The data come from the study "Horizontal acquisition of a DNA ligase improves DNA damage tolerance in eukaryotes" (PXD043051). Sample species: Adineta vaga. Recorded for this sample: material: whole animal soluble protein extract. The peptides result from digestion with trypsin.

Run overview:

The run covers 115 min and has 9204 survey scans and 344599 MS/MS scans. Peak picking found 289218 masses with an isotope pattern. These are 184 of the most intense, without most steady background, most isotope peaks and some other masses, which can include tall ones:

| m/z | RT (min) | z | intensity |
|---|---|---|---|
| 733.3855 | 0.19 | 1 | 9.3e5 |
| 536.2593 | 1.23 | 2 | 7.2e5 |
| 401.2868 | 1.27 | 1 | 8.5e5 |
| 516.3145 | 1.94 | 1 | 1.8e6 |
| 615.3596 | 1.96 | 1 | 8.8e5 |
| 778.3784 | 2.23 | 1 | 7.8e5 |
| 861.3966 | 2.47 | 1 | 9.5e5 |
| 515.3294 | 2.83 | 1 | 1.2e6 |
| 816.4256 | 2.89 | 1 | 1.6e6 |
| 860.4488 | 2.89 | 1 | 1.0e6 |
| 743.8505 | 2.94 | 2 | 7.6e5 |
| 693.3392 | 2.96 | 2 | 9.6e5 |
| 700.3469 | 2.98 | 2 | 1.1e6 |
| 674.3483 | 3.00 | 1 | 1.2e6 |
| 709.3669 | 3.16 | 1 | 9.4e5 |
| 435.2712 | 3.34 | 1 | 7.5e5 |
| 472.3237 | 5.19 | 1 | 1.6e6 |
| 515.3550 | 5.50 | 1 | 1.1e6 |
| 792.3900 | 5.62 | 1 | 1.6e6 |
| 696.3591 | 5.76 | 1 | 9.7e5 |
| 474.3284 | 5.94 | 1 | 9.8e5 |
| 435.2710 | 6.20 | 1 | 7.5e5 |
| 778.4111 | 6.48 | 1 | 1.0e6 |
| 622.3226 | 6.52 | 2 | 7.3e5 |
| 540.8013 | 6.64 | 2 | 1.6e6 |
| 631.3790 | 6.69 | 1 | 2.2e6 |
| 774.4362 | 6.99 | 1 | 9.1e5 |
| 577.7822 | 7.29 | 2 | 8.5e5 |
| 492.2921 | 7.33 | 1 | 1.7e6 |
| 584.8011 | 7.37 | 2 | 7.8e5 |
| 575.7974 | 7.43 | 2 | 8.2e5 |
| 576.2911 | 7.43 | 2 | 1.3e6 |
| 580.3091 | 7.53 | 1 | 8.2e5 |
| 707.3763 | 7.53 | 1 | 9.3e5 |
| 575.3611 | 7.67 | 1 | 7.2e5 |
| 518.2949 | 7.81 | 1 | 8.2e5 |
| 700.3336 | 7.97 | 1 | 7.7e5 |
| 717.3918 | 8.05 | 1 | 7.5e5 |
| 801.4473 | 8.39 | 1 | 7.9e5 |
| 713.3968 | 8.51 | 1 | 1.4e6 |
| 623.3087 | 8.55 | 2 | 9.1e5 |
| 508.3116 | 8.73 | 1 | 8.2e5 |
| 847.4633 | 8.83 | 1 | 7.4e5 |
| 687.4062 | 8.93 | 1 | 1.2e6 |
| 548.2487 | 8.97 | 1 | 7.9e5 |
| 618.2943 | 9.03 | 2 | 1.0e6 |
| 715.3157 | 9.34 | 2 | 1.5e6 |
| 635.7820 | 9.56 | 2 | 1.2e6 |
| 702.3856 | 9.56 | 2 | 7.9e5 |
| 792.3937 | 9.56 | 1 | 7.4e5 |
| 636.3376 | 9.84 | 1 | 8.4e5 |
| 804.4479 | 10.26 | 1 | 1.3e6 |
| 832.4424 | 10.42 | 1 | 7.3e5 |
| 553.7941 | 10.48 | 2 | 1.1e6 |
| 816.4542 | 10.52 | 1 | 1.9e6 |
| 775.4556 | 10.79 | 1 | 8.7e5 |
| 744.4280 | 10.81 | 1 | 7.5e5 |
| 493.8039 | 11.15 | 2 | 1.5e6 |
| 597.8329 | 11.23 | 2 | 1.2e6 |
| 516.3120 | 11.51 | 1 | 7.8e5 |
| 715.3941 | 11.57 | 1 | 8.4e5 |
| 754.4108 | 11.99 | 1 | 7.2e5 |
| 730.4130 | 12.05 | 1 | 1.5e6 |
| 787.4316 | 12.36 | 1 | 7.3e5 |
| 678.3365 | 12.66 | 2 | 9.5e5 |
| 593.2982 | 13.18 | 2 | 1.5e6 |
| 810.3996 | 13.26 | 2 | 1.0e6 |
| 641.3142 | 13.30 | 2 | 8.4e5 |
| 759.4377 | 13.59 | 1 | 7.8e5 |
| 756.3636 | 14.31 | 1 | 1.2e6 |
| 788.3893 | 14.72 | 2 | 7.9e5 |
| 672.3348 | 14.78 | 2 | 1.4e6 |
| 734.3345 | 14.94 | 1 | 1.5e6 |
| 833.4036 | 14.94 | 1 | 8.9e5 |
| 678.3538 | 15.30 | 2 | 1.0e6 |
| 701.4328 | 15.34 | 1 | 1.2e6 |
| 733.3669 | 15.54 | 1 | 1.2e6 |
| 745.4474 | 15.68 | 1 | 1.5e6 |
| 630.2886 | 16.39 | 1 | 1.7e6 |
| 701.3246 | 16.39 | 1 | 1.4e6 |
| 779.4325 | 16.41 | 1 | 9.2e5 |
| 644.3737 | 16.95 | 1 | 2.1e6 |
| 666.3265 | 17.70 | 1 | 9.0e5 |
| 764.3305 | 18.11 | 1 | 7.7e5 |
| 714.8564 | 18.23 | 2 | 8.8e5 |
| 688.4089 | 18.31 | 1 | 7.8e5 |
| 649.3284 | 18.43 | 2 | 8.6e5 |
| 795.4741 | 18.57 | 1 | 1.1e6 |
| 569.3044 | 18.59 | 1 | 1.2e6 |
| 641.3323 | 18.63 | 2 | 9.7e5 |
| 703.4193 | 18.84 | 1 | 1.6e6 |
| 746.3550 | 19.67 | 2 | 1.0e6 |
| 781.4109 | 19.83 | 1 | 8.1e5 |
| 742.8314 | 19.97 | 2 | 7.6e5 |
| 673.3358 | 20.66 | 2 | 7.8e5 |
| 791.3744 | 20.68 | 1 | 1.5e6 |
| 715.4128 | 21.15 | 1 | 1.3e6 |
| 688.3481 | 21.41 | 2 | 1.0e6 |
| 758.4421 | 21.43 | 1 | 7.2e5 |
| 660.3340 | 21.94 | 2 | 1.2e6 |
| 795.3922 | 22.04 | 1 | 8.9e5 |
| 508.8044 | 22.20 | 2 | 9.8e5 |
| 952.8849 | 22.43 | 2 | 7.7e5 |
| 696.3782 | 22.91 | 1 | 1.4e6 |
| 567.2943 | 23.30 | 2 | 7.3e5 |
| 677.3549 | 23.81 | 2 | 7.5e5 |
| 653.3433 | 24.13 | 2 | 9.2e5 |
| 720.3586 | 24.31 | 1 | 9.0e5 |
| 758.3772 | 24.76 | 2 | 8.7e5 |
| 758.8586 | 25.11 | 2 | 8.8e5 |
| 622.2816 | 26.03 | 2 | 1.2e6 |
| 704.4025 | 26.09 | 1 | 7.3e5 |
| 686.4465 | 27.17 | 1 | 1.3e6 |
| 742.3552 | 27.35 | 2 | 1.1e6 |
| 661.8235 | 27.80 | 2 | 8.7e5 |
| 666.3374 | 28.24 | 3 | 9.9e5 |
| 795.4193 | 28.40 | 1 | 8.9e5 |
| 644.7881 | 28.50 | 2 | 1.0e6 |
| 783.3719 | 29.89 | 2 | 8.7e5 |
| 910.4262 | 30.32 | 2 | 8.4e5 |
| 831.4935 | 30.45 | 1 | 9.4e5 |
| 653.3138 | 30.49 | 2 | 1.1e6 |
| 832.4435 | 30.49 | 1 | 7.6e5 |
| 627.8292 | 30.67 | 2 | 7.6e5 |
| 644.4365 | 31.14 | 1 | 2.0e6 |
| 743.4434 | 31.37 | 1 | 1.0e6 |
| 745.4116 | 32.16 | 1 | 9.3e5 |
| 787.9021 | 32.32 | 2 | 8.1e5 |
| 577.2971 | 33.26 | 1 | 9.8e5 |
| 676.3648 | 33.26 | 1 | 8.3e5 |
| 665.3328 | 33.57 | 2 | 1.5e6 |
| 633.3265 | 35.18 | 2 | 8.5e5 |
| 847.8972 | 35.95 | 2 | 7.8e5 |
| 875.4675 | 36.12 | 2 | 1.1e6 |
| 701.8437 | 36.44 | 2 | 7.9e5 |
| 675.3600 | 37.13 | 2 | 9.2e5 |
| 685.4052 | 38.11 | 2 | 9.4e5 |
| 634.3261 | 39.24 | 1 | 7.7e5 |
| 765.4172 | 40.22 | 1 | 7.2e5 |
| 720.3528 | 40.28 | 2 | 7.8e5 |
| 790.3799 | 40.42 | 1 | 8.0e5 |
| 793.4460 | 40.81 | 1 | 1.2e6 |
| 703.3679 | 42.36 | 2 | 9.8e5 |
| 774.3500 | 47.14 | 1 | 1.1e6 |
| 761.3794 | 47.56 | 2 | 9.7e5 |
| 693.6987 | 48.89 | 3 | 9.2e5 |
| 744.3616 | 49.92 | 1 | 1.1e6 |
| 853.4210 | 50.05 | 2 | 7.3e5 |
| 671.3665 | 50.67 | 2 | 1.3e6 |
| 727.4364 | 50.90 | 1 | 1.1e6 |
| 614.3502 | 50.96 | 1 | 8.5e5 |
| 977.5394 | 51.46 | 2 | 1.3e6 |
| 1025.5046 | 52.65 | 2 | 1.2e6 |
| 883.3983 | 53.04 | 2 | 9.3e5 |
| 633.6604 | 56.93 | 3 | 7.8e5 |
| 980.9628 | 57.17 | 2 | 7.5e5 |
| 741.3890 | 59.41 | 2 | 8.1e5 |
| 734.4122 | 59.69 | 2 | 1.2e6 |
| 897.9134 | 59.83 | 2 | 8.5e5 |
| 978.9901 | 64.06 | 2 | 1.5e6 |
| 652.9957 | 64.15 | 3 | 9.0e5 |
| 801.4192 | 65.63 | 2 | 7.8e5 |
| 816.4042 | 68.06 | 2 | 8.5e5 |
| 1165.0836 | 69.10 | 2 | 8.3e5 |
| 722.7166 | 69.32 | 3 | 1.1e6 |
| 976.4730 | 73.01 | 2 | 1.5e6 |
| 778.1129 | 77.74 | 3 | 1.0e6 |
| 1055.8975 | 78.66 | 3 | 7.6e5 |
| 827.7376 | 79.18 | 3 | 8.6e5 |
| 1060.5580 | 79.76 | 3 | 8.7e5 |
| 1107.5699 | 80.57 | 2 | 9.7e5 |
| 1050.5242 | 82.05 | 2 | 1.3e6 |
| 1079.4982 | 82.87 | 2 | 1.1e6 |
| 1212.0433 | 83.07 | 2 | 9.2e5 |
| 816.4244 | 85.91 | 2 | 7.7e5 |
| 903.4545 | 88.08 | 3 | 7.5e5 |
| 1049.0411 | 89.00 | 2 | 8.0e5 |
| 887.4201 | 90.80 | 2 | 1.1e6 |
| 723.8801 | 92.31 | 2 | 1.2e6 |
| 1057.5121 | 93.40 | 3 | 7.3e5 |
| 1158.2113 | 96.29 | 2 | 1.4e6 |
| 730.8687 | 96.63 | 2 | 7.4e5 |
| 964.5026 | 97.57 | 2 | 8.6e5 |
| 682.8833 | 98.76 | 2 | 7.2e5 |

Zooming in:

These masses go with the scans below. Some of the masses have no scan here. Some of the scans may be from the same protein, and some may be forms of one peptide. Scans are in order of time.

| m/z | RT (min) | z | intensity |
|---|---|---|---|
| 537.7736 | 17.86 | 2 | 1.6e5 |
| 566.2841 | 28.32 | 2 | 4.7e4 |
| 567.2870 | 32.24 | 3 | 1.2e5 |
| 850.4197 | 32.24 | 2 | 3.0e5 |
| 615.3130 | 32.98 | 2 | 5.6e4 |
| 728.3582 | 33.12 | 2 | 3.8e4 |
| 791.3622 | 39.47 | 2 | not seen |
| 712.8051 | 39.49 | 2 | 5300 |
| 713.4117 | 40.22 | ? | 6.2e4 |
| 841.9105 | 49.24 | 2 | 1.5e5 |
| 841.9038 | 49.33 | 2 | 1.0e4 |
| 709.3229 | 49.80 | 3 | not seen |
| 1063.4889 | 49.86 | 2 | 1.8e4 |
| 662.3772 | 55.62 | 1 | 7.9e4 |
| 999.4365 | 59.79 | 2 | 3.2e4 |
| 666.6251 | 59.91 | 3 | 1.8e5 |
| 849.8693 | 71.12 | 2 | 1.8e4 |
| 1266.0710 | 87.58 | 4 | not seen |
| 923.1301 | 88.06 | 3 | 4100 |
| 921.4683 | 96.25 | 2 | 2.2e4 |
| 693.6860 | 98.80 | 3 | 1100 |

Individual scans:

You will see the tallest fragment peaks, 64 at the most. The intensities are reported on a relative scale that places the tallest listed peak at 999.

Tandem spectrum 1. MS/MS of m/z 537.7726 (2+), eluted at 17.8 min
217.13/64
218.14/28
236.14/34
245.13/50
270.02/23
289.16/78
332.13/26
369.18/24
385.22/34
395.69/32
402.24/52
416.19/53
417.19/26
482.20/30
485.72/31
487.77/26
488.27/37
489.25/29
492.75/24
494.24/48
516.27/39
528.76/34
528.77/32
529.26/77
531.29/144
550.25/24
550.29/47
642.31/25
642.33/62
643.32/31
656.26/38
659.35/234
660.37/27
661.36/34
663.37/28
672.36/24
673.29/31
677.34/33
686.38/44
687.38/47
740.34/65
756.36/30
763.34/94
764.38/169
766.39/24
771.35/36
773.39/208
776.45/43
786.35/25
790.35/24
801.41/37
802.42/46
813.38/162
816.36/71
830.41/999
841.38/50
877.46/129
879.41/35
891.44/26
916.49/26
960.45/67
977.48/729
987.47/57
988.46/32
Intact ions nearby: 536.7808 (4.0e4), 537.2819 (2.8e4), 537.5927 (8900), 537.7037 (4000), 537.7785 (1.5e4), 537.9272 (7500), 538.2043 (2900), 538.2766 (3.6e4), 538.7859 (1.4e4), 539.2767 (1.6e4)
Proposed peptides:
* PFGNQEINR [0.99]
From: LIM zinc-binding domain-containing protein (IZO911_LOCUS25376, A0A814S8J8, Adineta steineri)
Fragment ions: {"217.13": "a2", "245.13": "b2", "289.16": "y2", "385.22": "y3-NH3", "402.24": "y3", "416.19": "b4", "489.25": "y8^2", "528.76": "precursor-H2O^2", "529.26": "precursor-NH3^2", "531.29": "y4", "642.33": "y5-NH3", "656.26": "b6-NH3", "659.35": "y5", "673.29": "b6", "756.36": "y6-NH3", "773.39": "y6", "813.38": "y7-NH3", "830.41": "y7", "960.45": "y8-NH3", "977.48": "y8"}

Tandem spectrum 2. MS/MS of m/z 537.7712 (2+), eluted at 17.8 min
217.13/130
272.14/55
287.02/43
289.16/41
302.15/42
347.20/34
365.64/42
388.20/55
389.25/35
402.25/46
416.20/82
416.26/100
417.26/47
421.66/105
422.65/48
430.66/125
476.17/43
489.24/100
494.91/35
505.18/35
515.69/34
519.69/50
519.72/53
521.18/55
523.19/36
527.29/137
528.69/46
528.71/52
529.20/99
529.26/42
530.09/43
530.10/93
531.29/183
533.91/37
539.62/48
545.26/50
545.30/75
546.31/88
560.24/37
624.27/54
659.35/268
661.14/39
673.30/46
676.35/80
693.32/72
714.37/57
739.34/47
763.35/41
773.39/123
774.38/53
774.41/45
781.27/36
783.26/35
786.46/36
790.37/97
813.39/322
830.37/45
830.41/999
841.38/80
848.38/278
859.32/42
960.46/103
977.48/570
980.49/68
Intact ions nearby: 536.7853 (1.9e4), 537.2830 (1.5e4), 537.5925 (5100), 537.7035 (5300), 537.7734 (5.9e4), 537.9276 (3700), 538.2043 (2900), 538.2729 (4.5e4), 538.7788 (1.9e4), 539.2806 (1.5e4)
Same precursor as scan 1 and at about the same time. Recurring here: scan 1's y2, y3, y4, y5, y6, y7, y8 and y8^2.
Proposed peptides:
* PFGNQEINR [0.99]
From: LIM zinc-binding domain-containing protein (IZO911_LOCUS25376, A0A814S8J8, Adineta steineri)
Fragment ions: {"217.13": "a2", "272.14": "y2-NH3", "289.16": "y2", "302.15": "b3", "388.20": "a4", "402.25": "y3", "416.20": "b4", "489.24": "y8^2", "529.26": "precursor-NH3^2", "531.29": "y4", "659.35": "y5", "673.30": "b6", "773.39": "y6", "813.39": "y7-NH3", "830.41": "y7", "960.46": "y8-NH3", "977.48": "y8"}

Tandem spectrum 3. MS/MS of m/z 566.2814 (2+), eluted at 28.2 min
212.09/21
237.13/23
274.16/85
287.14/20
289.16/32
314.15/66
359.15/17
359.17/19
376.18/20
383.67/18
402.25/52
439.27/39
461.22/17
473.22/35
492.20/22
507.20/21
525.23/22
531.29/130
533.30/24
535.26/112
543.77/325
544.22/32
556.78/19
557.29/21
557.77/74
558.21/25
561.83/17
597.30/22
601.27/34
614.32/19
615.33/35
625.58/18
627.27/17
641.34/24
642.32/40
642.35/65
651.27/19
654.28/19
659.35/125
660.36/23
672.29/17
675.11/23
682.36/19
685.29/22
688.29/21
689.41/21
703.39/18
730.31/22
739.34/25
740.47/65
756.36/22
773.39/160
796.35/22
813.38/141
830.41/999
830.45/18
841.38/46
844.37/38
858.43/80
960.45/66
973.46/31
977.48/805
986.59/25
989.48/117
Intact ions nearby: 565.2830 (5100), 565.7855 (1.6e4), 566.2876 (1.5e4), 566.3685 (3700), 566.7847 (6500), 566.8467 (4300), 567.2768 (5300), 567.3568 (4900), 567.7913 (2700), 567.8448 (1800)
Compared with scan 1, the neutral mass is about 57.02 Da heavier. The peaks in common include that scan's y2, y3, y4, y5, y6, y7 and y8. Moved by the same mass: that scan's b4 to 473.22, b6 to 730.31.
Proposed peptides:
* [+57.0215]-PFGNQEINR [0.85]
From: LIM zinc-binding domain-containing protein (IZO911_LOCUS25376, A0A814S8J8, Adineta steineri)
Fragment ions: {"274.16": "a2", "289.16": "y2", "359.17": "b3", "402.25": "y3", "473.22": "b4", "531.29": "y4", "557.77": "precursor-NH3^2", "601.27": "b5", "641.34": "y5-H2O", "642.32": "y5-NH3", "659.35": "y5", "730.31": "b6", "756.36": "y6-NH3", "773.39": "y6", "813.38": "y7-NH3", "830.41": "y7", "960.45": "y8-NH3", "977.48": "y8"}

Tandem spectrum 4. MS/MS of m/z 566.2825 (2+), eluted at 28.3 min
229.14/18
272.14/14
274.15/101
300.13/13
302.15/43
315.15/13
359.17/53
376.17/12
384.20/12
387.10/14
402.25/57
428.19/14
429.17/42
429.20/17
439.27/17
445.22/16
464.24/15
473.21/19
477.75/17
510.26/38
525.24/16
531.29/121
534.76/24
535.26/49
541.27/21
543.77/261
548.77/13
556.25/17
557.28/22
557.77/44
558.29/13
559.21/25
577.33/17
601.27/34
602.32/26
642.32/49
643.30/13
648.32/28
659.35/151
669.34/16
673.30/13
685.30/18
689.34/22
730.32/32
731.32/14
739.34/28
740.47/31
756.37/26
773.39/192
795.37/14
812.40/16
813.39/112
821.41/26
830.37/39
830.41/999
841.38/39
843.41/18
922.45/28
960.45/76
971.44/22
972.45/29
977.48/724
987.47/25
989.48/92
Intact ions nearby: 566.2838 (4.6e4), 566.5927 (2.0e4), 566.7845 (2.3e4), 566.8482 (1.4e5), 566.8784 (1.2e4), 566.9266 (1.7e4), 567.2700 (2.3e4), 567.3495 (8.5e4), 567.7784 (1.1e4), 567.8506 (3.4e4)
The same precursor as scan 3 and at about the same time. Recurring here: that scan's b5, b6, y3, y4, y5, y6, y7 and y8.
Proposed peptides:
* [+57.0215]-PFGNQEINR [0.80]
From: LIM zinc-binding domain-containing protein (IZO911_LOCUS25376, A0A814S8J8, Adineta steineri), if the peptide is right
Fragment ions: {"272.14": "y2-NH3", "274.15": "a2", "300.13": "internal-GNQ", "302.15": "b2", "359.17": "b3", "402.25": "y3", "429.17": "internal-GNQE", "445.22": "a4", "473.21": "b4", "531.29": "y4", "557.28": "precursor-H2O^2", "557.77": "precursor-NH3^2", "601.27": "b5", "642.32": "y5-NH3", "659.35": "y5", "730.32": "b6", "756.37": "y6-NH3", "773.39": "y6", "812.40": "y7-H2O", "813.39": "y7-NH3", "830.41": "y7", "960.45": "y8-NH3", "977.48": "y8"}

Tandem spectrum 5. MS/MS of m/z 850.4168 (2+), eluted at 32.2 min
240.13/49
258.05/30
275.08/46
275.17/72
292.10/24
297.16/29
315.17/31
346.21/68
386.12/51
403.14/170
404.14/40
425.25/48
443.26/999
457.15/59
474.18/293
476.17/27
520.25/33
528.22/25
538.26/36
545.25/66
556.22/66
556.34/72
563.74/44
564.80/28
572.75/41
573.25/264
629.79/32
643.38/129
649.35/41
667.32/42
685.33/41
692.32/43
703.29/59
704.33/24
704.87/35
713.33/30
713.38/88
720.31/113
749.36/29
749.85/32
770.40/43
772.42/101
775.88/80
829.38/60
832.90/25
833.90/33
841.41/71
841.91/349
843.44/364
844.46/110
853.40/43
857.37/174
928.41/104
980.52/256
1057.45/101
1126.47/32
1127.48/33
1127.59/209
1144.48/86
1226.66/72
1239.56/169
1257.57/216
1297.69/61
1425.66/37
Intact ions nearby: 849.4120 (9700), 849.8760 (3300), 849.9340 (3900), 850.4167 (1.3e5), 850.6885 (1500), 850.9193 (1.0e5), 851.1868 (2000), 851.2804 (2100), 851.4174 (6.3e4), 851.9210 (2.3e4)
Proposed peptides:
* C[+57.0215]NQAVFHAESIPAAGK [0.99]
From: LIM zinc-binding domain-containing protein (IZO911_LOCUS25376, A0A814S8J8, Adineta steineri)
Fragment ions: {"258.05": "b2-NH3", "275.08": "b2", "275.17": "y3", "297.16": "internal-PAAG", "346.21": "y4", "386.12": "b3-NH3", "403.14": "b3", "443.26": "y5", "457.15": "b4-NH3", "474.18": "b4", "545.25": "a5", "556.22": "b5-NH3", "556.34": "y6", "563.74": "b10-H2O^2", "572.75": "b10^2", "573.25": "b5", "643.38": "y7", "649.35": "y13^2", "692.32": "a6", "703.29": "b6-NH3", "704.33": "b13-H2O^2", "704.87": "y14-NH3^2", "713.33": "b13^2", "713.38": "y14^2", "720.31": "b6", "770.40": "y15^2", "772.42": "y8", "829.38": "a7", "841.41": "precursor-H2O^2", "841.91": "precursor-NH3^2", "857.37": "b7", "928.41": "b8", "980.52": "y10", "1057.45": "b9", "1126.47": "b10-H2O", "1127.48": "b10-H2O isotope", "1127.59": "y11", "1144.48": "b10", "1226.66": "y12", "1239.56": "b11-H2O", "1257.57": "b11", "1297.69": "y13", "1425.66": "b13"}

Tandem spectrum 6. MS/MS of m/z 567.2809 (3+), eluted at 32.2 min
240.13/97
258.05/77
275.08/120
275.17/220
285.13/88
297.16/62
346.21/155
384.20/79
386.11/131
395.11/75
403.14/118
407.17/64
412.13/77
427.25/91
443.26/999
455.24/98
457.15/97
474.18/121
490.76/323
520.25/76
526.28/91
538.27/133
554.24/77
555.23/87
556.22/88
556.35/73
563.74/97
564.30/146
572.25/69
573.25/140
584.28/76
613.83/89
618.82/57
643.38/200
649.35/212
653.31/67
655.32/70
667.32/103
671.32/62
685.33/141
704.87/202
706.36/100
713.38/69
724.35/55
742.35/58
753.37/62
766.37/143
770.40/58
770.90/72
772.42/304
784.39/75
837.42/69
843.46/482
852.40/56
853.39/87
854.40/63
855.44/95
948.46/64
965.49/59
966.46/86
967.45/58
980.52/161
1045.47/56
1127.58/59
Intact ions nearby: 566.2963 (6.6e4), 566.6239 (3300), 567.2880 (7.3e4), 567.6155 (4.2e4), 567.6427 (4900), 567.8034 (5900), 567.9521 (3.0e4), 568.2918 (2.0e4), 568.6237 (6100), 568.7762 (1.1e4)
Same neutral mass as scan 5, in a different charge state and at about the same time. The peaks in common include that scan's y6, y7, y8, y10, y11, y13^2, y14^2 and y15^2.
Proposed peptides:
* C[+57.0215]NQAVFHAESIPAAGK [0.99]
From: LIM zinc-binding domain-containing protein (IZO911_LOCUS25376, A0A814S8J8, Adineta steineri)
Fragment ions: {"240.13": "internal-PAA", "258.05": "b2-NH3", "275.08": "b2", "275.17": "y3", "285.13": "internal-FH", "297.16": "internal-PAAG", "346.21": "y4", "386.11": "b3-NH3", "403.14": "b3", "443.26": "y5", "455.24": "internal-AVFH", "457.15": "b4-NH3", "474.18": "b4", "490.76": "y10^2", "555.23": "b5-H2O", "556.22": "b5-NH3", "556.35": "y6", "563.74": "b10-H2O^2", "564.30": "y11^2", "573.25": "b5", "613.83": "y12^2", "643.38": "y7", "649.35": "y13^2", "704.87": "y14-NH3^2", "713.38": "y14^2", "770.40": "y15^2", "770.90": "y15^2 isotope", "772.42": "y8", "843.46": "y9", "980.52": "y10", "1127.58": "y11"}

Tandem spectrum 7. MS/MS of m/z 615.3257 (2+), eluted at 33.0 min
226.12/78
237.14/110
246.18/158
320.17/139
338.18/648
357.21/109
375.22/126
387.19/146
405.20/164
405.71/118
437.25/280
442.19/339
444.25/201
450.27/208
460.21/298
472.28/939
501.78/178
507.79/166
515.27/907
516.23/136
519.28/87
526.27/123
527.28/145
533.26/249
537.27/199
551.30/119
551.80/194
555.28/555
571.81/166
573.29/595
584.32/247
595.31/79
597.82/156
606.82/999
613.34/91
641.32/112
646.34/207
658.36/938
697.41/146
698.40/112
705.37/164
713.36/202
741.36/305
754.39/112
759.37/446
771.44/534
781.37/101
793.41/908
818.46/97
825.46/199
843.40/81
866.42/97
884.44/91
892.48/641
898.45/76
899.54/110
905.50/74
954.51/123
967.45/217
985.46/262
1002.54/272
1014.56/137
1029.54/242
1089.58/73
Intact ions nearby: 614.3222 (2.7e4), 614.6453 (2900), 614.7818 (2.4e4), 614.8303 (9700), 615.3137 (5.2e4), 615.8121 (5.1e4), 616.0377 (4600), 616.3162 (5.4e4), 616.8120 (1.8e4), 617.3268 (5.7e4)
Proposed peptides:
* SLHVFLQEEK [0.90]
From: Sorting nexin-3 (EDS130_LOCUS22273, A0A814S829, Adineta ricciae)
Fragment ions: {"320.17": "b3-H2O", "338.18": "b3", "387.19": "y3-H2O", "405.20": "y3", "437.25": "b4", "515.27": "y8^2", "516.23": "y4-NH3", "533.26": "y4", "571.81": "y9^2", "584.32": "b5", "606.82": "precursor-NH3^2", "646.34": "y5", "697.41": "b6", "793.41": "y6", "825.46": "b7", "892.48": "y7", "954.51": "b8", "1029.54": "y8"}
Further peaks fit a co-eluting peptide: ESDKIWPEVK [z=2] - y2 246.18, y3 375.22, b4 460.21, y4 472.28, b5 573.29, y5 658.36, b6 759.37, y6 771.44, y7 899.54, b8 985.46, y8 1014.56

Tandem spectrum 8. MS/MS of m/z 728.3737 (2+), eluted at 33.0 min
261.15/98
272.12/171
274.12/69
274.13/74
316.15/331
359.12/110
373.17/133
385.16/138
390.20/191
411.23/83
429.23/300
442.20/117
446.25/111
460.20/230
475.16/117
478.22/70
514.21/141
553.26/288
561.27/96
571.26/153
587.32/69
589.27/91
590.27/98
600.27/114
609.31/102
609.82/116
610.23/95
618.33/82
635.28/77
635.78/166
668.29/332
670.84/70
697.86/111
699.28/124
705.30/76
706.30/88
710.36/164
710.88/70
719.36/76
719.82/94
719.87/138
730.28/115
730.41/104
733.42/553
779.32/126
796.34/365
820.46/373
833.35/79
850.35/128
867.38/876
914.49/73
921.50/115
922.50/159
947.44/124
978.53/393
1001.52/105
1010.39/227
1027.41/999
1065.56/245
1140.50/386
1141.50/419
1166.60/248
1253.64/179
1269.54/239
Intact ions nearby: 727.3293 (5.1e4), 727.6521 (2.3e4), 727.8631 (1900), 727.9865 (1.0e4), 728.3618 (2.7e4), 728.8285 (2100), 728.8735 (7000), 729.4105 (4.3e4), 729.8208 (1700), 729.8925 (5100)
Proposed peptides:
* STTTSQLLADQYK [0.85]
From: Uncharacterized protein (BJG266_LOCUS40101, A0A816D1M7, Adineta steineri)
Fragment ions: {"272.12": "b3-H2O", "373.17": "b4-H2O", "460.20": "b5-H2O", "478.22": "b5", "553.26": "y4", "719.36": "b7", "719.87": "precursor-NH3^2", "978.53": "y8", "1065.56": "y9", "1166.60": "y10"}

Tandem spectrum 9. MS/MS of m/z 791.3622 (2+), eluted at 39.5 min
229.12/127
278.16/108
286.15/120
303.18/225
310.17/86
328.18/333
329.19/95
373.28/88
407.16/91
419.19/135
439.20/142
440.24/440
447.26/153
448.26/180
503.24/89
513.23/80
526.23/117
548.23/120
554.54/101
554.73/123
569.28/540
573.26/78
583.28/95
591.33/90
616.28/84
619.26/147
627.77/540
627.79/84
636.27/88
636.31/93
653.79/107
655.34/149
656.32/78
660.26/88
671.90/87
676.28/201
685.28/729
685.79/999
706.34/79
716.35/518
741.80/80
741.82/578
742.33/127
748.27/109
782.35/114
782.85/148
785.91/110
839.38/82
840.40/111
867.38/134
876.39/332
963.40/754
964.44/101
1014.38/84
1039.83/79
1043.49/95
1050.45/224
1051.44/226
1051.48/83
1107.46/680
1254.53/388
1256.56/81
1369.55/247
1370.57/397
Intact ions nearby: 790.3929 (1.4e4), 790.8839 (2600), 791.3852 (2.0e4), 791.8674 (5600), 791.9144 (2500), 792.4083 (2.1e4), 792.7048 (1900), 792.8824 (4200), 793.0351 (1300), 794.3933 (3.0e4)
Proposed peptides:
* VIDFGSSC[+57.0215]FEHQR [0.99]
From: dual-specificity kinase (XAT740_LOCUS4151, A0A813UL02, Adineta ricciae)
Fragment ions: {"229.12": "internal-ID", "286.15": "y2-NH3", "303.18": "y2", "328.18": "b3", "407.16": "internal-DFGS", "440.24": "y3", "569.28": "y4", "619.26": "y10-NH3^2", "627.77": "y10^2", "676.28": "y11-H2O^2", "685.28": "y11^2", "685.79": "y11^2 isotope", "706.34": "b7", "716.35": "y5", "741.82": "y12^2", "782.35": "precursor-H2O^2", "782.85": "precursor-NH3^2", "876.39": "y6", "963.40": "y7", "1050.45": "y8", "1107.46": "y9", "1254.53": "y10", "1369.55": "y11", "1370.57": "y11 isotope"}

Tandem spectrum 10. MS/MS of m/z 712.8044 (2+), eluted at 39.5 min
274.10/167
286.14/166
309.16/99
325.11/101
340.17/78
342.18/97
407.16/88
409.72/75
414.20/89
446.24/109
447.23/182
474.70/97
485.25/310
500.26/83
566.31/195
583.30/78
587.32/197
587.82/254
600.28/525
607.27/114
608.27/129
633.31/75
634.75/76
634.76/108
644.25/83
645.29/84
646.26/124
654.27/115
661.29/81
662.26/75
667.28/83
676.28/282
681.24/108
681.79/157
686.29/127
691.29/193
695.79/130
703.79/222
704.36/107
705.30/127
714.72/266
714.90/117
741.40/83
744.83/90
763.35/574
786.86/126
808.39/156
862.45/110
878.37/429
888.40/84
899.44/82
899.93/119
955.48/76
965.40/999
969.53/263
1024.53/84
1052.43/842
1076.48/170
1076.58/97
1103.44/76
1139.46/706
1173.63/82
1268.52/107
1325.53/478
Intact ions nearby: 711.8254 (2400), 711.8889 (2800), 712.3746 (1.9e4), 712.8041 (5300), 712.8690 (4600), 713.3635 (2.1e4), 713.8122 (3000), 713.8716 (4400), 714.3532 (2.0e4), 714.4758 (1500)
Proposed peptides:
* VGESSSDYDFYR [0.99]
From: glycerophosphodiester phosphodiesterase (XAT740_LOCUS41420, A0A815V5W7, Adineta ricciae)
Fragment ions: {"274.10": "internal-GES", "286.14": "b3", "474.70": "y7-NH3^2", "485.25": "y3", "600.28": "y4", "634.76": "y10^2", "644.25": "b7-H2O", "654.27": "y11-H2O^2", "662.26": "b7", "703.79": "precursor-H2O^2", "763.35": "y5", "878.37": "y6", "965.40": "y7", "1052.43": "y8", "1139.46": "y9", "1268.52": "y10", "1325.53": "y11"}

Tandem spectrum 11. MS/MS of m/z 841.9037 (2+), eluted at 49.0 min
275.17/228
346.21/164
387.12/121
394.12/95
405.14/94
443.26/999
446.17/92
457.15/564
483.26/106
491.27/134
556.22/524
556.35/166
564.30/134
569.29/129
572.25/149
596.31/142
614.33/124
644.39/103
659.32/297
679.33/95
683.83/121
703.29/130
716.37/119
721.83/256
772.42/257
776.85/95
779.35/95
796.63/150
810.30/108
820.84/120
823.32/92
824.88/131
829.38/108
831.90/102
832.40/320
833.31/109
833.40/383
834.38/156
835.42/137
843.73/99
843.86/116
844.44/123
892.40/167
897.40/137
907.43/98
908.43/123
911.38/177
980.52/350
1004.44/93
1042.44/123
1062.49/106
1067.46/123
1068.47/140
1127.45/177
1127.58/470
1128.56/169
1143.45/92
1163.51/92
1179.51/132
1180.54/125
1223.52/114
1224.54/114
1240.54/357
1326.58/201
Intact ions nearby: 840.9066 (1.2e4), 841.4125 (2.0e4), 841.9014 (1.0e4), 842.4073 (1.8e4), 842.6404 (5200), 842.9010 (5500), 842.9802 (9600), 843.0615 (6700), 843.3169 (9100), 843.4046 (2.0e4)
Proposed peptides:
* C[+57.0215]N[-17.0265]QAVFHAESIPAAGK [0.40]
* C[+57.0215]NQ[-17.0265]AVFHAESIPAAGK [0.30]
From: LIM zinc-binding domain-containing protein (IZO911_LOCUS25376, A0A814S8J8, Adineta steineri), if the peptide is right
Fragment ions for the leading candidate: {"275.17": "y3", "346.21": "y4", "443.26": "y5", "457.15": "b4", "556.22": "b5", "556.35": "y6", "564.30": "y11^2", "703.29": "b6", "772.42": "y8", "823.32": "b7-NH3", "911.38": "b8", "980.52": "y10", "1127.45": "b10", "1127.58": "y11", "1223.52": "b11-NH3", "1240.54": "b11"}

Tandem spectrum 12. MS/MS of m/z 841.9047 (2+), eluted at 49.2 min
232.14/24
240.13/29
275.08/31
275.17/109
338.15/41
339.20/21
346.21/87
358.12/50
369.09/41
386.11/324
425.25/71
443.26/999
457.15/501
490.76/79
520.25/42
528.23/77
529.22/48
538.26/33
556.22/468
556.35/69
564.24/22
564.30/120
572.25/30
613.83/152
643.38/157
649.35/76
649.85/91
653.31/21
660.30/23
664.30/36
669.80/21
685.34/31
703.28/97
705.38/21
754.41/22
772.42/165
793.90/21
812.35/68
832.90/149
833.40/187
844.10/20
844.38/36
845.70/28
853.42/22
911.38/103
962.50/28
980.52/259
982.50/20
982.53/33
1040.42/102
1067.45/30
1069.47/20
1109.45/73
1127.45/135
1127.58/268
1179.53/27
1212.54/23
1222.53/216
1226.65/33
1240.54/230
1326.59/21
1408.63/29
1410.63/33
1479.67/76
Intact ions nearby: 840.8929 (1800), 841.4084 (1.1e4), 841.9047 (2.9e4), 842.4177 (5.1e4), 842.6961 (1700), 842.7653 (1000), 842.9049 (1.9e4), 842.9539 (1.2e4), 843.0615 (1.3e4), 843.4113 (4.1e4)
Against scan 5, the neutral mass is about 17.02 Da lighter. The peaks in common include scan 5's y5, y6, y7, y8, y10, y11, y12 and y13^2. Shifted by that mass: that scan's b3 to 386.11, b4 to 457.15, b5 to 556.22, b6 to 703.28, b8 to 911.38.
Proposed peptides:
* C[+57.0215]NQ[-17.0265]AVFHAESIPAAGK [0.60]
* C[+57.0215]N[-17.0265]QAVFHAESIPAAGK [0.15]
From: LIM zinc-binding domain-containing protein (IZO911_LOCUS25376, A0A814S8J8, Adineta steineri), if the peptide is right
Fragment ions for the leading candidate: {"240.13": "internal-PAA", "275.08": "b2", "275.17": "y3", "338.15": "internal-HAE", "346.21": "y4", "358.12": "a3", "369.09": "b3-NH3", "386.11": "b3", "443.26": "y5", "457.15": "b4", "490.76": "y10^2", "528.23": "a5", "556.22": "b5", "556.35": "y6", "564.24": "b10^2", "564.30": "y11^2", "613.83": "y12^2", "643.38": "y7", "649.35": "y13^2", "649.85": "y13^2 isotope", "660.30": "b12-H2O^2", "703.28": "b6", "754.41": "y8-H2O", "772.42": "y8", "832.90": "precursor-H2O^2", "833.40": "precursor-NH3^2", "911.38": "b8", "962.50": "y10-H2O", "980.52": "y10", "1040.42": "b9", "1109.45": "b10-H2O", "1127.45": "b10", "1127.58": "y11", "1212.54": "a11", "1222.53": "b11-H2O", "1226.65": "y12", "1240.54": "b11", "1408.63": "b13", "1479.67": "b14"}

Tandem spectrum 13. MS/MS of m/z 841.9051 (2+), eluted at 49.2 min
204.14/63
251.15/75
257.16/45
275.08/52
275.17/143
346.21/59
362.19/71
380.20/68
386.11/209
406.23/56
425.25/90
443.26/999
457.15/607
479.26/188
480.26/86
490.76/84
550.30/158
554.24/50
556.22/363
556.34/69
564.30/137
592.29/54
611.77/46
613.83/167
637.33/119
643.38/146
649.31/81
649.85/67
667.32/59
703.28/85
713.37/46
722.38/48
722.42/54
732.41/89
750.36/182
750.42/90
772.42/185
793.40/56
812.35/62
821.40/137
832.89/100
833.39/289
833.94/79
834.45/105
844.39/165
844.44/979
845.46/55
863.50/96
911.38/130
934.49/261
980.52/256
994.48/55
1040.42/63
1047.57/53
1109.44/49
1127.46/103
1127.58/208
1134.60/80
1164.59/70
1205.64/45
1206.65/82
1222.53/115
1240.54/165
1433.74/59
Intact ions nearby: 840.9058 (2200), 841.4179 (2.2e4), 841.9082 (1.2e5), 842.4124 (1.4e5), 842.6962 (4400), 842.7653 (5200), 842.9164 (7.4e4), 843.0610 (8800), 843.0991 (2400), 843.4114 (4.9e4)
Against scan 5, the neutral mass is about 17.02 Da lighter. Shared peaks include scan 5's y3, y4, y5, y6, y7, y8, y10 and y11. Moved by the same mass: that scan's b3 to 386.11, b4 to 457.15, b5 to 556.22, b6 to 703.28, b8 to 911.38.
Proposed peptides:
* C[+57.0215]NQ[-17.0265]AVFHAESIPAAGK [0.55]
* C[+57.0215]N[-17.0265]QAVFHAESIPAAGK [0.20]
From: LIM zinc-binding domain-containing protein (IZO911_LOCUS25376, A0A814S8J8, Adineta steineri), if the peptide is right
Fragment ions for the leading candidate: {"204.14": "y2", "257.16": "y3-H2O", "275.08": "b2", "275.17": "y3", "346.21": "y4", "386.11": "b3", "443.26": "y5", "457.15": "b4", "490.76": "y10^2", "556.22": "b5", "556.34": "y6", "564.30": "y11^2", "611.77": "b11-H2O^2", "613.83": "y12^2", "643.38": "y7", "703.28": "b6", "772.42": "y8", "832.89": "precursor-H2O^2", "833.39": "precursor-NH3^2", "911.38": "b8", "980.52": "y10", "1040.42": "b9", "1109.44": "b10-H2O", "1127.46": "b10", "1127.58": "y11", "1222.53": "b11-H2O", "1240.54": "b11"}

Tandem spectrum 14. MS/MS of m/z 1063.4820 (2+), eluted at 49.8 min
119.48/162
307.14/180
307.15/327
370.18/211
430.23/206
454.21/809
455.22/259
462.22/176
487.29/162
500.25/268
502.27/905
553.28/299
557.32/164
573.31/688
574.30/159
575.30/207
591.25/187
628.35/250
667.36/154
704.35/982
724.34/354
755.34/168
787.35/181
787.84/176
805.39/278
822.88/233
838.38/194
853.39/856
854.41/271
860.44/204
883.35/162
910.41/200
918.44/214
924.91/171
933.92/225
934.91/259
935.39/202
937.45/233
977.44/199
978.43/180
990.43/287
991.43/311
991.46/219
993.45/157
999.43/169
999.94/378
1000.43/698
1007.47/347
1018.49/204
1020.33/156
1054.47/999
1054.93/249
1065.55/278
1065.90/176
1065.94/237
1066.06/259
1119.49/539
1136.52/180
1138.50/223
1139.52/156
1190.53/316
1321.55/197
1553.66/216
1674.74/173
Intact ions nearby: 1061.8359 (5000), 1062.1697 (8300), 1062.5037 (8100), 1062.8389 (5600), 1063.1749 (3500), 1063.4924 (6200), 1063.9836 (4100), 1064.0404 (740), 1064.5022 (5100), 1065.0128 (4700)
Proposed peptides:
* KMLEAMTMAEHEGNVFC[+57.0215]K [0.99]
From: a variant or close relative of LIM zinc-binding domain-containing protein (IZO911_LOCUS25376, A0A814S8J8, Adineta steineri)
Fragment ions: {"307.15": "y2", "454.21": "y3", "502.27": "b4", "553.28": "y4", "573.31": "b5", "704.35": "b6", "724.34": "y6", "787.35": "b14^2", "805.39": "b7", "853.39": "y7", "910.41": "b16^2", "918.44": "b8-H2O", "924.91": "y16-H2O^2", "933.92": "y16^2", "990.43": "y8", "991.43": "y8 isotope", "999.43": "y17^2", "999.94": "y17^2 isotope", "1000.43": "y17^2 2nd isotope", "1007.47": "b9", "1054.47": "precursor-H2O^2", "1119.49": "y9", "1136.52": "b10", "1190.53": "y10", "1321.55": "y11", "1553.66": "y13"}

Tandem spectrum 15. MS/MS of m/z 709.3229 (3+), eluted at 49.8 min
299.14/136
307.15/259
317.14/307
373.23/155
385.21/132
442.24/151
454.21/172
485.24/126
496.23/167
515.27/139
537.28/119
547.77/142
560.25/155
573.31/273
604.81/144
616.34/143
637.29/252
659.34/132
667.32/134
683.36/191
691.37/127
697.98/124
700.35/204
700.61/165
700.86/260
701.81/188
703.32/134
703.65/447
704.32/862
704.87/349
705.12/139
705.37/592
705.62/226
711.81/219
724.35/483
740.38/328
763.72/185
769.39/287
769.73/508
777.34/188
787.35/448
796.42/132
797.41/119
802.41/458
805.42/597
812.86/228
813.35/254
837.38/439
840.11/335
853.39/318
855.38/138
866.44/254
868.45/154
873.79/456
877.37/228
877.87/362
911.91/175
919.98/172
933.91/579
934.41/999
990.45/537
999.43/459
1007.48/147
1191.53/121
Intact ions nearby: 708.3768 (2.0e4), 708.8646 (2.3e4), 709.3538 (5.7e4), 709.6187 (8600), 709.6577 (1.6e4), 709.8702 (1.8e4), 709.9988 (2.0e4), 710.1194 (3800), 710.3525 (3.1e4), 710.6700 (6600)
Same neutral mass as scan 14, at another charge and at about the same time. Recurring here: that scan's b14^2, y2, y3, y6, y7, y8, y16^2 and y17^2.
Proposed peptides:
* KMLEAMTMAEHEGNVFC[+57.0215]K [0.99]
From: a variant or close relative of LIM zinc-binding domain-containing protein (IZO911_LOCUS25376, A0A814S8J8, Adineta steineri)
Fragment ions: {"307.15": "y2", "373.23": "b3", "454.21": "y3", "485.24": "b4-NH3", "560.25": "y9^2", "573.31": "b5", "637.29": "b11^2", "667.32": "y5", "701.81": "b12^2", "703.32": "precursor-H2O^3", "703.65": "precursor-NH3^3", "711.81": "y12^2", "724.35": "y6", "777.34": "y13^2", "787.35": "b14^2", "812.86": "y14^2", "853.39": "y7", "877.37": "y15^2", "877.87": "y15^2 isotope", "933.91": "y16^2", "934.41": "y16^2 isotope", "990.45": "y8", "999.43": "y17^2", "1007.48": "b9"}

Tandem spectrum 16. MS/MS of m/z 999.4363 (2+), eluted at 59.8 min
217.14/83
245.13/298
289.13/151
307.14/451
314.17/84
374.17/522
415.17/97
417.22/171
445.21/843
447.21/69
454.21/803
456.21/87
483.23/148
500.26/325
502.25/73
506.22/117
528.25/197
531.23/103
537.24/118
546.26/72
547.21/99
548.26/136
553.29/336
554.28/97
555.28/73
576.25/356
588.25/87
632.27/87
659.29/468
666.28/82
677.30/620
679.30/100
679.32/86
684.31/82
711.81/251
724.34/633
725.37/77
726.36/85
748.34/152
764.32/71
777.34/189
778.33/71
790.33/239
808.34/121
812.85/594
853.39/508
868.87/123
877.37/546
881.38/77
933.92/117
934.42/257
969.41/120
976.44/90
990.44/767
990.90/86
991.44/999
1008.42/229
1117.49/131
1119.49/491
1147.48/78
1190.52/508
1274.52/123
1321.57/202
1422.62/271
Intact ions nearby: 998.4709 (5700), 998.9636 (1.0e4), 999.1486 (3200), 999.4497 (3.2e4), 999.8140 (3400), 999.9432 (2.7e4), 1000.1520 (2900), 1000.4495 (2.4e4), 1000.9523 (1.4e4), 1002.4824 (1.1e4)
Relative to scan 15, this peptide measures about 128.09 Da lighter. Shared peaks include that scan's y6, y7, y8, y12^2, y13^2, y14^2, y15^2 and y16^2. Shifted by that mass: that scan's b5 to 445.21 (b4 here).
Proposed peptides:
* MLEAMTMAEHEGNVFC[+57.0215]K [0.99]
From: a variant or close relative of LIM zinc-binding domain-containing protein (IZO911_LOCUS25376, A0A814S8J8, Adineta steineri)
Fragment ions: {"217.14": "a2", "245.13": "b2", "289.13": "y2-H2O", "307.14": "y2", "314.17": "internal-LEA", "374.17": "b3", "417.22": "a4", "445.21": "b4", "454.21": "y3", "548.26": "a5", "553.29": "y4", "576.25": "b5", "659.29": "b6-H2O", "666.28": "b12^2", "677.30": "b6", "711.81": "y12^2", "724.34": "y6", "764.32": "b14-NH3^2", "777.34": "y13^2", "790.33": "b7-H2O", "808.34": "b7", "812.85": "y14^2", "853.39": "y7", "868.87": "y15-NH3^2", "877.37": "y15^2", "933.92": "y16^2", "934.42": "y16^2 isotope", "990.44": "y8", "990.90": "precursor-NH3^2", "1008.42": "b9", "1119.49": "y9", "1190.52": "y10", "1274.52": "b11", "1321.57": "y11", "1422.62": "y12"}

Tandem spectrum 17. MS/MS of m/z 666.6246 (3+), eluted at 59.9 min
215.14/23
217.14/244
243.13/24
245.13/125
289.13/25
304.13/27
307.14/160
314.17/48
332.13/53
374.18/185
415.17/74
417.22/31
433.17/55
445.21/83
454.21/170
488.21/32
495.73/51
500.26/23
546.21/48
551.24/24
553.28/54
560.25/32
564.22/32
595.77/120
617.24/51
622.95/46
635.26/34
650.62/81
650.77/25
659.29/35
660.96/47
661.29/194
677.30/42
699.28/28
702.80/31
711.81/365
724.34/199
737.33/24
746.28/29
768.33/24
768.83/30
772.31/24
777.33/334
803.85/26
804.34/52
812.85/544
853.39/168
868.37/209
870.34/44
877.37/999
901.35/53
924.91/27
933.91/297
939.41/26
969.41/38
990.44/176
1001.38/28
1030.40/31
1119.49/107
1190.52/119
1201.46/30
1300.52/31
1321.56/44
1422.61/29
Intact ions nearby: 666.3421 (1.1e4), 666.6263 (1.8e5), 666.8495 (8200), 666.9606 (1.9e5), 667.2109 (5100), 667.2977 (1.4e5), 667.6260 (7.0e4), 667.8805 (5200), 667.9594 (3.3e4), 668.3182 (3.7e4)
Same neutral mass as scan 16, in a different charge state and at about the same time. Recurring here: that scan's y10, y11, y12, y12^2, y13^2, y14^2, y15^2 and y16^2.
Proposed peptides:
* MLEAMTMAEHEGNVFC[+57.0215]K [0.99]
From: a variant or close relative of LIM zinc-binding domain-containing protein (IZO911_LOCUS25376, A0A814S8J8, Adineta steineri)
Fragment ions: {"215.14": "internal-LE-CO", "217.14": "a2", "243.13": "internal-LE", "245.13": "b2", "289.13": "y2-H2O", "304.13": "internal-AMT", "307.14": "y2", "314.17": "internal-LEA", "332.13": "internal-EAM", "374.18": "b3", "417.22": "a4", "433.17": "internal-EAMT", "445.21": "b4", "454.21": "y3", "495.73": "y8^2", "551.24": "y9-H2O^2", "553.28": "y4", "560.25": "y9^2", "595.77": "y10^2", "622.95": "y16^3", "659.29": "b6-H2O", "660.96": "precursor-NH3^3", "661.29": "y11^2", "677.30": "b6", "702.80": "y12-H2O^2", "711.81": "y12^2", "724.34": "y6", "768.33": "y13-H2O^2", "768.83": "y13-NH3^2", "777.33": "y13^2", "803.85": "y14-H2O^2", "804.34": "y14-NH3^2", "812.85": "y14^2", "853.39": "y7", "868.37": "y15-H2O^2", "877.37": "y15^2", "924.91": "y16-H2O^2", "933.91": "y16^2", "990.44": "y8", "1119.49": "y9", "1190.52": "y10", "1321.56": "y11", "1422.61": "y12"}

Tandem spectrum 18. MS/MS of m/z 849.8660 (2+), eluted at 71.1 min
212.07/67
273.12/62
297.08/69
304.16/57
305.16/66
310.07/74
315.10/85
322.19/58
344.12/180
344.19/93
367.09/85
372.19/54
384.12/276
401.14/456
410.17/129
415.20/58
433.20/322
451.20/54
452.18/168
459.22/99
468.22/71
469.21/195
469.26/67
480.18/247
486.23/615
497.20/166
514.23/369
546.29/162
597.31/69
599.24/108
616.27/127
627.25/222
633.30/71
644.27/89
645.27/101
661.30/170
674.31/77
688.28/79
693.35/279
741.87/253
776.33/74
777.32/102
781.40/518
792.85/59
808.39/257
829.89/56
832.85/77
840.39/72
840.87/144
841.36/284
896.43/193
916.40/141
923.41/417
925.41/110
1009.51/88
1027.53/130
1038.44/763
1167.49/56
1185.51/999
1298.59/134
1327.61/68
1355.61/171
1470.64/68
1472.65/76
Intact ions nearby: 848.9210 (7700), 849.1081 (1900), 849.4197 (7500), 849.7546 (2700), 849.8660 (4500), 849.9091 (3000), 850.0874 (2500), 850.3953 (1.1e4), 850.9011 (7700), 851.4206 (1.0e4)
Proposed peptides: unassigned

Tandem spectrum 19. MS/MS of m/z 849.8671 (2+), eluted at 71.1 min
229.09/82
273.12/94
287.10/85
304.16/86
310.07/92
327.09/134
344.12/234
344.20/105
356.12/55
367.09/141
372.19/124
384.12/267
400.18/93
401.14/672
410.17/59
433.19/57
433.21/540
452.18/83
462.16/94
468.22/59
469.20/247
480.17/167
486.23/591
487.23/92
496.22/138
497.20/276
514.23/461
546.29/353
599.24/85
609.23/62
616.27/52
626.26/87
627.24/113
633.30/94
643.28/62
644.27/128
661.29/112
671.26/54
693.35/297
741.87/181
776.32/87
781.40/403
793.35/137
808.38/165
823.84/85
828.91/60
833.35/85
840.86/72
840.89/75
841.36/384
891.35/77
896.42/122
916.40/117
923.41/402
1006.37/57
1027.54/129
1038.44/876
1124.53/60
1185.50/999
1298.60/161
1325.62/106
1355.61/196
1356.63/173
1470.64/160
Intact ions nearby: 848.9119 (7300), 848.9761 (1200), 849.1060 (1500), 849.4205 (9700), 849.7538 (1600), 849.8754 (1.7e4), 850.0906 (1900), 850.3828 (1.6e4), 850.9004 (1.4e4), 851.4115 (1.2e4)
Proposed peptides: none found

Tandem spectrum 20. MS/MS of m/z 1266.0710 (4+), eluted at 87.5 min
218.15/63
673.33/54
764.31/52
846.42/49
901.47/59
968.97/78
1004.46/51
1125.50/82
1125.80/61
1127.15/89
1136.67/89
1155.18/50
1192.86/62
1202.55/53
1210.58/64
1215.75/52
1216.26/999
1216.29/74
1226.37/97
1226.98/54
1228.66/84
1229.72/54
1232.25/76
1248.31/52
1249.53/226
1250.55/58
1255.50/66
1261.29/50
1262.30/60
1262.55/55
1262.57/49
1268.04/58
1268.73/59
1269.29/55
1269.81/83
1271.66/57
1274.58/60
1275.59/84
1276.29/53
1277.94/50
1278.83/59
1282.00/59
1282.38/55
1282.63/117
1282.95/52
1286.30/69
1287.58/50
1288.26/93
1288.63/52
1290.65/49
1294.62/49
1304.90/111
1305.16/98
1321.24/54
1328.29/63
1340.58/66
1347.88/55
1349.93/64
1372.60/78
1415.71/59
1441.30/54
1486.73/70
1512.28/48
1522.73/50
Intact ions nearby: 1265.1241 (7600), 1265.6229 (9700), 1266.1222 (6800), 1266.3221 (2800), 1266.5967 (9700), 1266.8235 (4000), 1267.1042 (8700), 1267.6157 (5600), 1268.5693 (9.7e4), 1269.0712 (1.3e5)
Proposed peptides: no peptide assigned

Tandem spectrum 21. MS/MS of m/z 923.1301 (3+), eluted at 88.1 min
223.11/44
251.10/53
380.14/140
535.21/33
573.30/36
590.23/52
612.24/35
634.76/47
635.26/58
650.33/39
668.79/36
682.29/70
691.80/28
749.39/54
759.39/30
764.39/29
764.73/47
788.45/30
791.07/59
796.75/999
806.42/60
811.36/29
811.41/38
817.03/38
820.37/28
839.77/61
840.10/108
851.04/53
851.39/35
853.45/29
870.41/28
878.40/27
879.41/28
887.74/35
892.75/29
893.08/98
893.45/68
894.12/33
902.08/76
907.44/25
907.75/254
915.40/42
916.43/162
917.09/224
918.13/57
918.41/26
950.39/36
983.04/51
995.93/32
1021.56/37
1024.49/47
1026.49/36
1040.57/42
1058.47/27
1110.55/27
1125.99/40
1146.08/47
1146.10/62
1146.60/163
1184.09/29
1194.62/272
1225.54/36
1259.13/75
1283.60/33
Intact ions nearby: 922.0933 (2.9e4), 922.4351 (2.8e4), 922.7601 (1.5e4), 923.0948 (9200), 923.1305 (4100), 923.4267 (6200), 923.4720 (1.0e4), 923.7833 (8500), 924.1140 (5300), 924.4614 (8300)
Proposed peptides:
* SYEPPDNFLEIEVVNPITHGLGGNR [0.90]
From: Sorting nexin-3 (EDS130_LOCUS22273, A0A814S829, Adineta ricciae)
Fragment ions: {"223.11": "a2", "251.10": "b2", "380.14": "b3", "573.30": "y6", "788.45": "y15^2", "796.75": "y22^3", "811.41": "y8", "839.77": "y23^3", "840.10": "y23^3 isotope", "894.12": "y24^3", "950.39": "b8", "983.04": "y18^2", "1021.56": "y10", "1146.10": "y21^2", "1146.60": "y21^2 isotope", "1194.62": "y22^2", "1259.13": "y23^2"}

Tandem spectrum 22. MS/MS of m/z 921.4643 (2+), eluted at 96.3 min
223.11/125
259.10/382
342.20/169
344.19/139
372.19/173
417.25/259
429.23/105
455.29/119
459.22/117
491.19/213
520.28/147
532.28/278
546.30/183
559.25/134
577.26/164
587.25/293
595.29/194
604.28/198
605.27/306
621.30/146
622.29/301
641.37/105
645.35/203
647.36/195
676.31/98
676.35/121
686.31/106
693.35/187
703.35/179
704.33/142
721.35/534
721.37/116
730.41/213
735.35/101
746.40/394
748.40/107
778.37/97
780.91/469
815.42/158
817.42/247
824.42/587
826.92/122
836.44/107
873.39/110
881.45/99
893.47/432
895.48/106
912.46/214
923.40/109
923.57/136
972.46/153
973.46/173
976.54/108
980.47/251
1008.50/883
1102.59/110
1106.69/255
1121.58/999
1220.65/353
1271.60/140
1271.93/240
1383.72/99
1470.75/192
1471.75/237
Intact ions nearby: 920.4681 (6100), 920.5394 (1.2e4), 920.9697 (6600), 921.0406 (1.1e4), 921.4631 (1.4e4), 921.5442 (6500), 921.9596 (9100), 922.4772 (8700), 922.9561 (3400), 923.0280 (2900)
Proposed peptides:
* SNGLSYVIDFTLDEIR [0.99]
From: glycerophosphodiester phosphodiesterase (XAT740_LOCUS41420, A0A815V5W7, Adineta ricciae)
Fragment ions: {"259.10": "b3", "344.19": "a4", "372.19": "b4", "417.25": "y3", "459.22": "b5", "532.28": "y4", "604.28": "b6-H2O", "622.29": "b6", "645.35": "y5", "693.35": "a7", "703.35": "b7-H2O", "704.33": "b7-NH3", "721.35": "b7", "746.40": "y6", "817.42": "b8-NH3", "893.47": "y7", "912.46": "precursor-H2O^2", "1008.50": "y8", "1121.58": "y9", "1220.65": "y10", "1383.72": "y11", "1470.75": "y12", "1471.75": "y12 isotope"}

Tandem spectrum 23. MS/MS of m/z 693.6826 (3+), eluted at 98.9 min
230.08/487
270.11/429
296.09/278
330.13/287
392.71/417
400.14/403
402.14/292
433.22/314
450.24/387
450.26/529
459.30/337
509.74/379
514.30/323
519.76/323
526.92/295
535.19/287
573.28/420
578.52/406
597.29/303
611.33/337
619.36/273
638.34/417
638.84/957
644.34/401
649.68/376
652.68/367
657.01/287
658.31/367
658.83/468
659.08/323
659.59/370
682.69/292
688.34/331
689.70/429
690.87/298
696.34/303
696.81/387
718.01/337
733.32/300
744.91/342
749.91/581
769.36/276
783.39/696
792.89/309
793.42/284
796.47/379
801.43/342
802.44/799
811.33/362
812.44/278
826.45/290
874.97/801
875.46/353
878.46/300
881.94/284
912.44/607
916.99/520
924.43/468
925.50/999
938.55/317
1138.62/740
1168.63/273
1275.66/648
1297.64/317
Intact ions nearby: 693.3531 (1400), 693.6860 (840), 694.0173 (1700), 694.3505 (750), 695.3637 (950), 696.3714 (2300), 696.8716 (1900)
Proposed peptides:
* DNTFNVIHLIEWFQFR [0.99]
From: dual-specificity kinase (XAT740_LOCUS4151, A0A813UL02, Adineta ricciae)
Fragment ions: {"230.08": "b2", "433.22": "y3-NH3", "450.24": "y3", "638.34": "y9^2", "783.39": "y5", "801.43": "y12^2", "874.97": "y13^2", "912.44": "y6", "916.99": "y14-NH3^2", "924.43": "b8-NH3", "925.50": "y14^2", "1138.62": "y8", "1275.66": "y9"}

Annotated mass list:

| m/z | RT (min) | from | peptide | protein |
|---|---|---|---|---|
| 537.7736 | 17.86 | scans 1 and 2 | PFGNQEINR | LIM zinc-binding domain-containing protein (A0A814S8J8) |
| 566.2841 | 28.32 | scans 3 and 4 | [+57.0215]-PFGNQEINR | LIM zinc-binding domain-containing protein (A0A814S8J8) |
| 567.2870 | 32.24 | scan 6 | C[+57.0215]NQAVFHAESIPAAGK | LIM zinc-binding domain-containing protein (A0A814S8J8) |
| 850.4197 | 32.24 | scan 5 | C[+57.0215]NQAVFHAESIPAAGK | LIM zinc-binding domain-containing protein (A0A814S8J8) |
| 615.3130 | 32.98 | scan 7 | SLHVFLQEEK | Sorting nexin-3 (A0A814S829) |
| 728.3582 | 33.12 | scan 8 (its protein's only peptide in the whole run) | STTTSQLLADQYK | Uncharacterized protein (A0A816D1M7) (rests on one peptide) |
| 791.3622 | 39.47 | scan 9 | VIDFGSSC[+57.0215]FEHQR | dual-specificity kinase (A0A813UL02) |
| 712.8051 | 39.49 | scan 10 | VGESSSDYDFYR | glycerophosphodiester phosphodiesterase (A0A815V5W7) |
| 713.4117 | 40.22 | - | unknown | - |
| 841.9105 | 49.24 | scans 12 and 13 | C[+57.0215]NQ[-17.0265]AVFHAESIPAAGK (uncertain) | LIM zinc-binding domain-containing protein (A0A814S8J8), if the peptide is right |
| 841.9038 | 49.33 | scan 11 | C[+57.0215]N[-17.0265]QAVFHAESIPAAGK (only a guess) | LIM zinc-binding domain-containing protein (A0A814S8J8), if the peptide is right |
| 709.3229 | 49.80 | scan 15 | KMLEAMTMAEHEGNVFC[+57.0215]K | a variant or close relative of LIM zinc-binding domain-containing protein (A0A814S8J8) |
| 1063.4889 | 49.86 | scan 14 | KMLEAMTMAEHEGNVFC[+57.0215]K | a variant or close relative of LIM zinc-binding domain-containing protein (A0A814S8J8) |
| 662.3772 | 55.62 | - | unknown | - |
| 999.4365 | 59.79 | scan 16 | MLEAMTMAEHEGNVFC[+57.0215]K | a variant or close relative of LIM zinc-binding domain-containing protein (A0A814S8J8) |
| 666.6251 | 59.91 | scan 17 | MLEAMTMAEHEGNVFC[+57.0215]K | a variant or close relative of LIM zinc-binding domain-containing protein (A0A814S8J8) |
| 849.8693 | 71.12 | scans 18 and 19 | unknown | - |
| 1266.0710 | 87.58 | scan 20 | unknown | - |
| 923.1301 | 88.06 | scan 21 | SYEPPDNFLEIEVVNPITHGLGGNR | Sorting nexin-3 (A0A814S829) |
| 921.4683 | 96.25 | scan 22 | SNGLSYVIDFTLDEIR | glycerophosphodiester phosphodiesterase (A0A815V5W7) |
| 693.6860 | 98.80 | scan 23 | DNTFNVIHLIEWFQFR | dual-specificity kinase (A0A813UL02) |

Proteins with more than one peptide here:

- Scans 1, 2, 3, 5, 6, 14, 15, 16 and 17: 4 peptides of LIM zinc-binding domain-containing protein (IZO911_LOCUS25376, A0A814S8J8, Adineta steineri) or of its close relatives. Scans 4, 11, 12 and 13 may belong here too.
- Scans 7 and 21: 2 peptides of Sorting nexin-3 (EDS130_LOCUS22273, A0A814S829, Adineta ricciae). These scans cover residues 42-66 and 163-172 of its 191 residues.
- Scans 9 and 23: 2 peptides of dual-specificity kinase (XAT740_LOCUS4151, A0A813UL02, Adineta ricciae). These scans cover residues 292-307 and 379-391 of its 653 residues.
- Scans 10 and 22: 2 peptides of glycerophosphodiester phosphodiesterase (XAT740_LOCUS41420, A0A815V5W7, Adineta ricciae). These scans cover residues 87-102 and 225-236 of its 357 residues.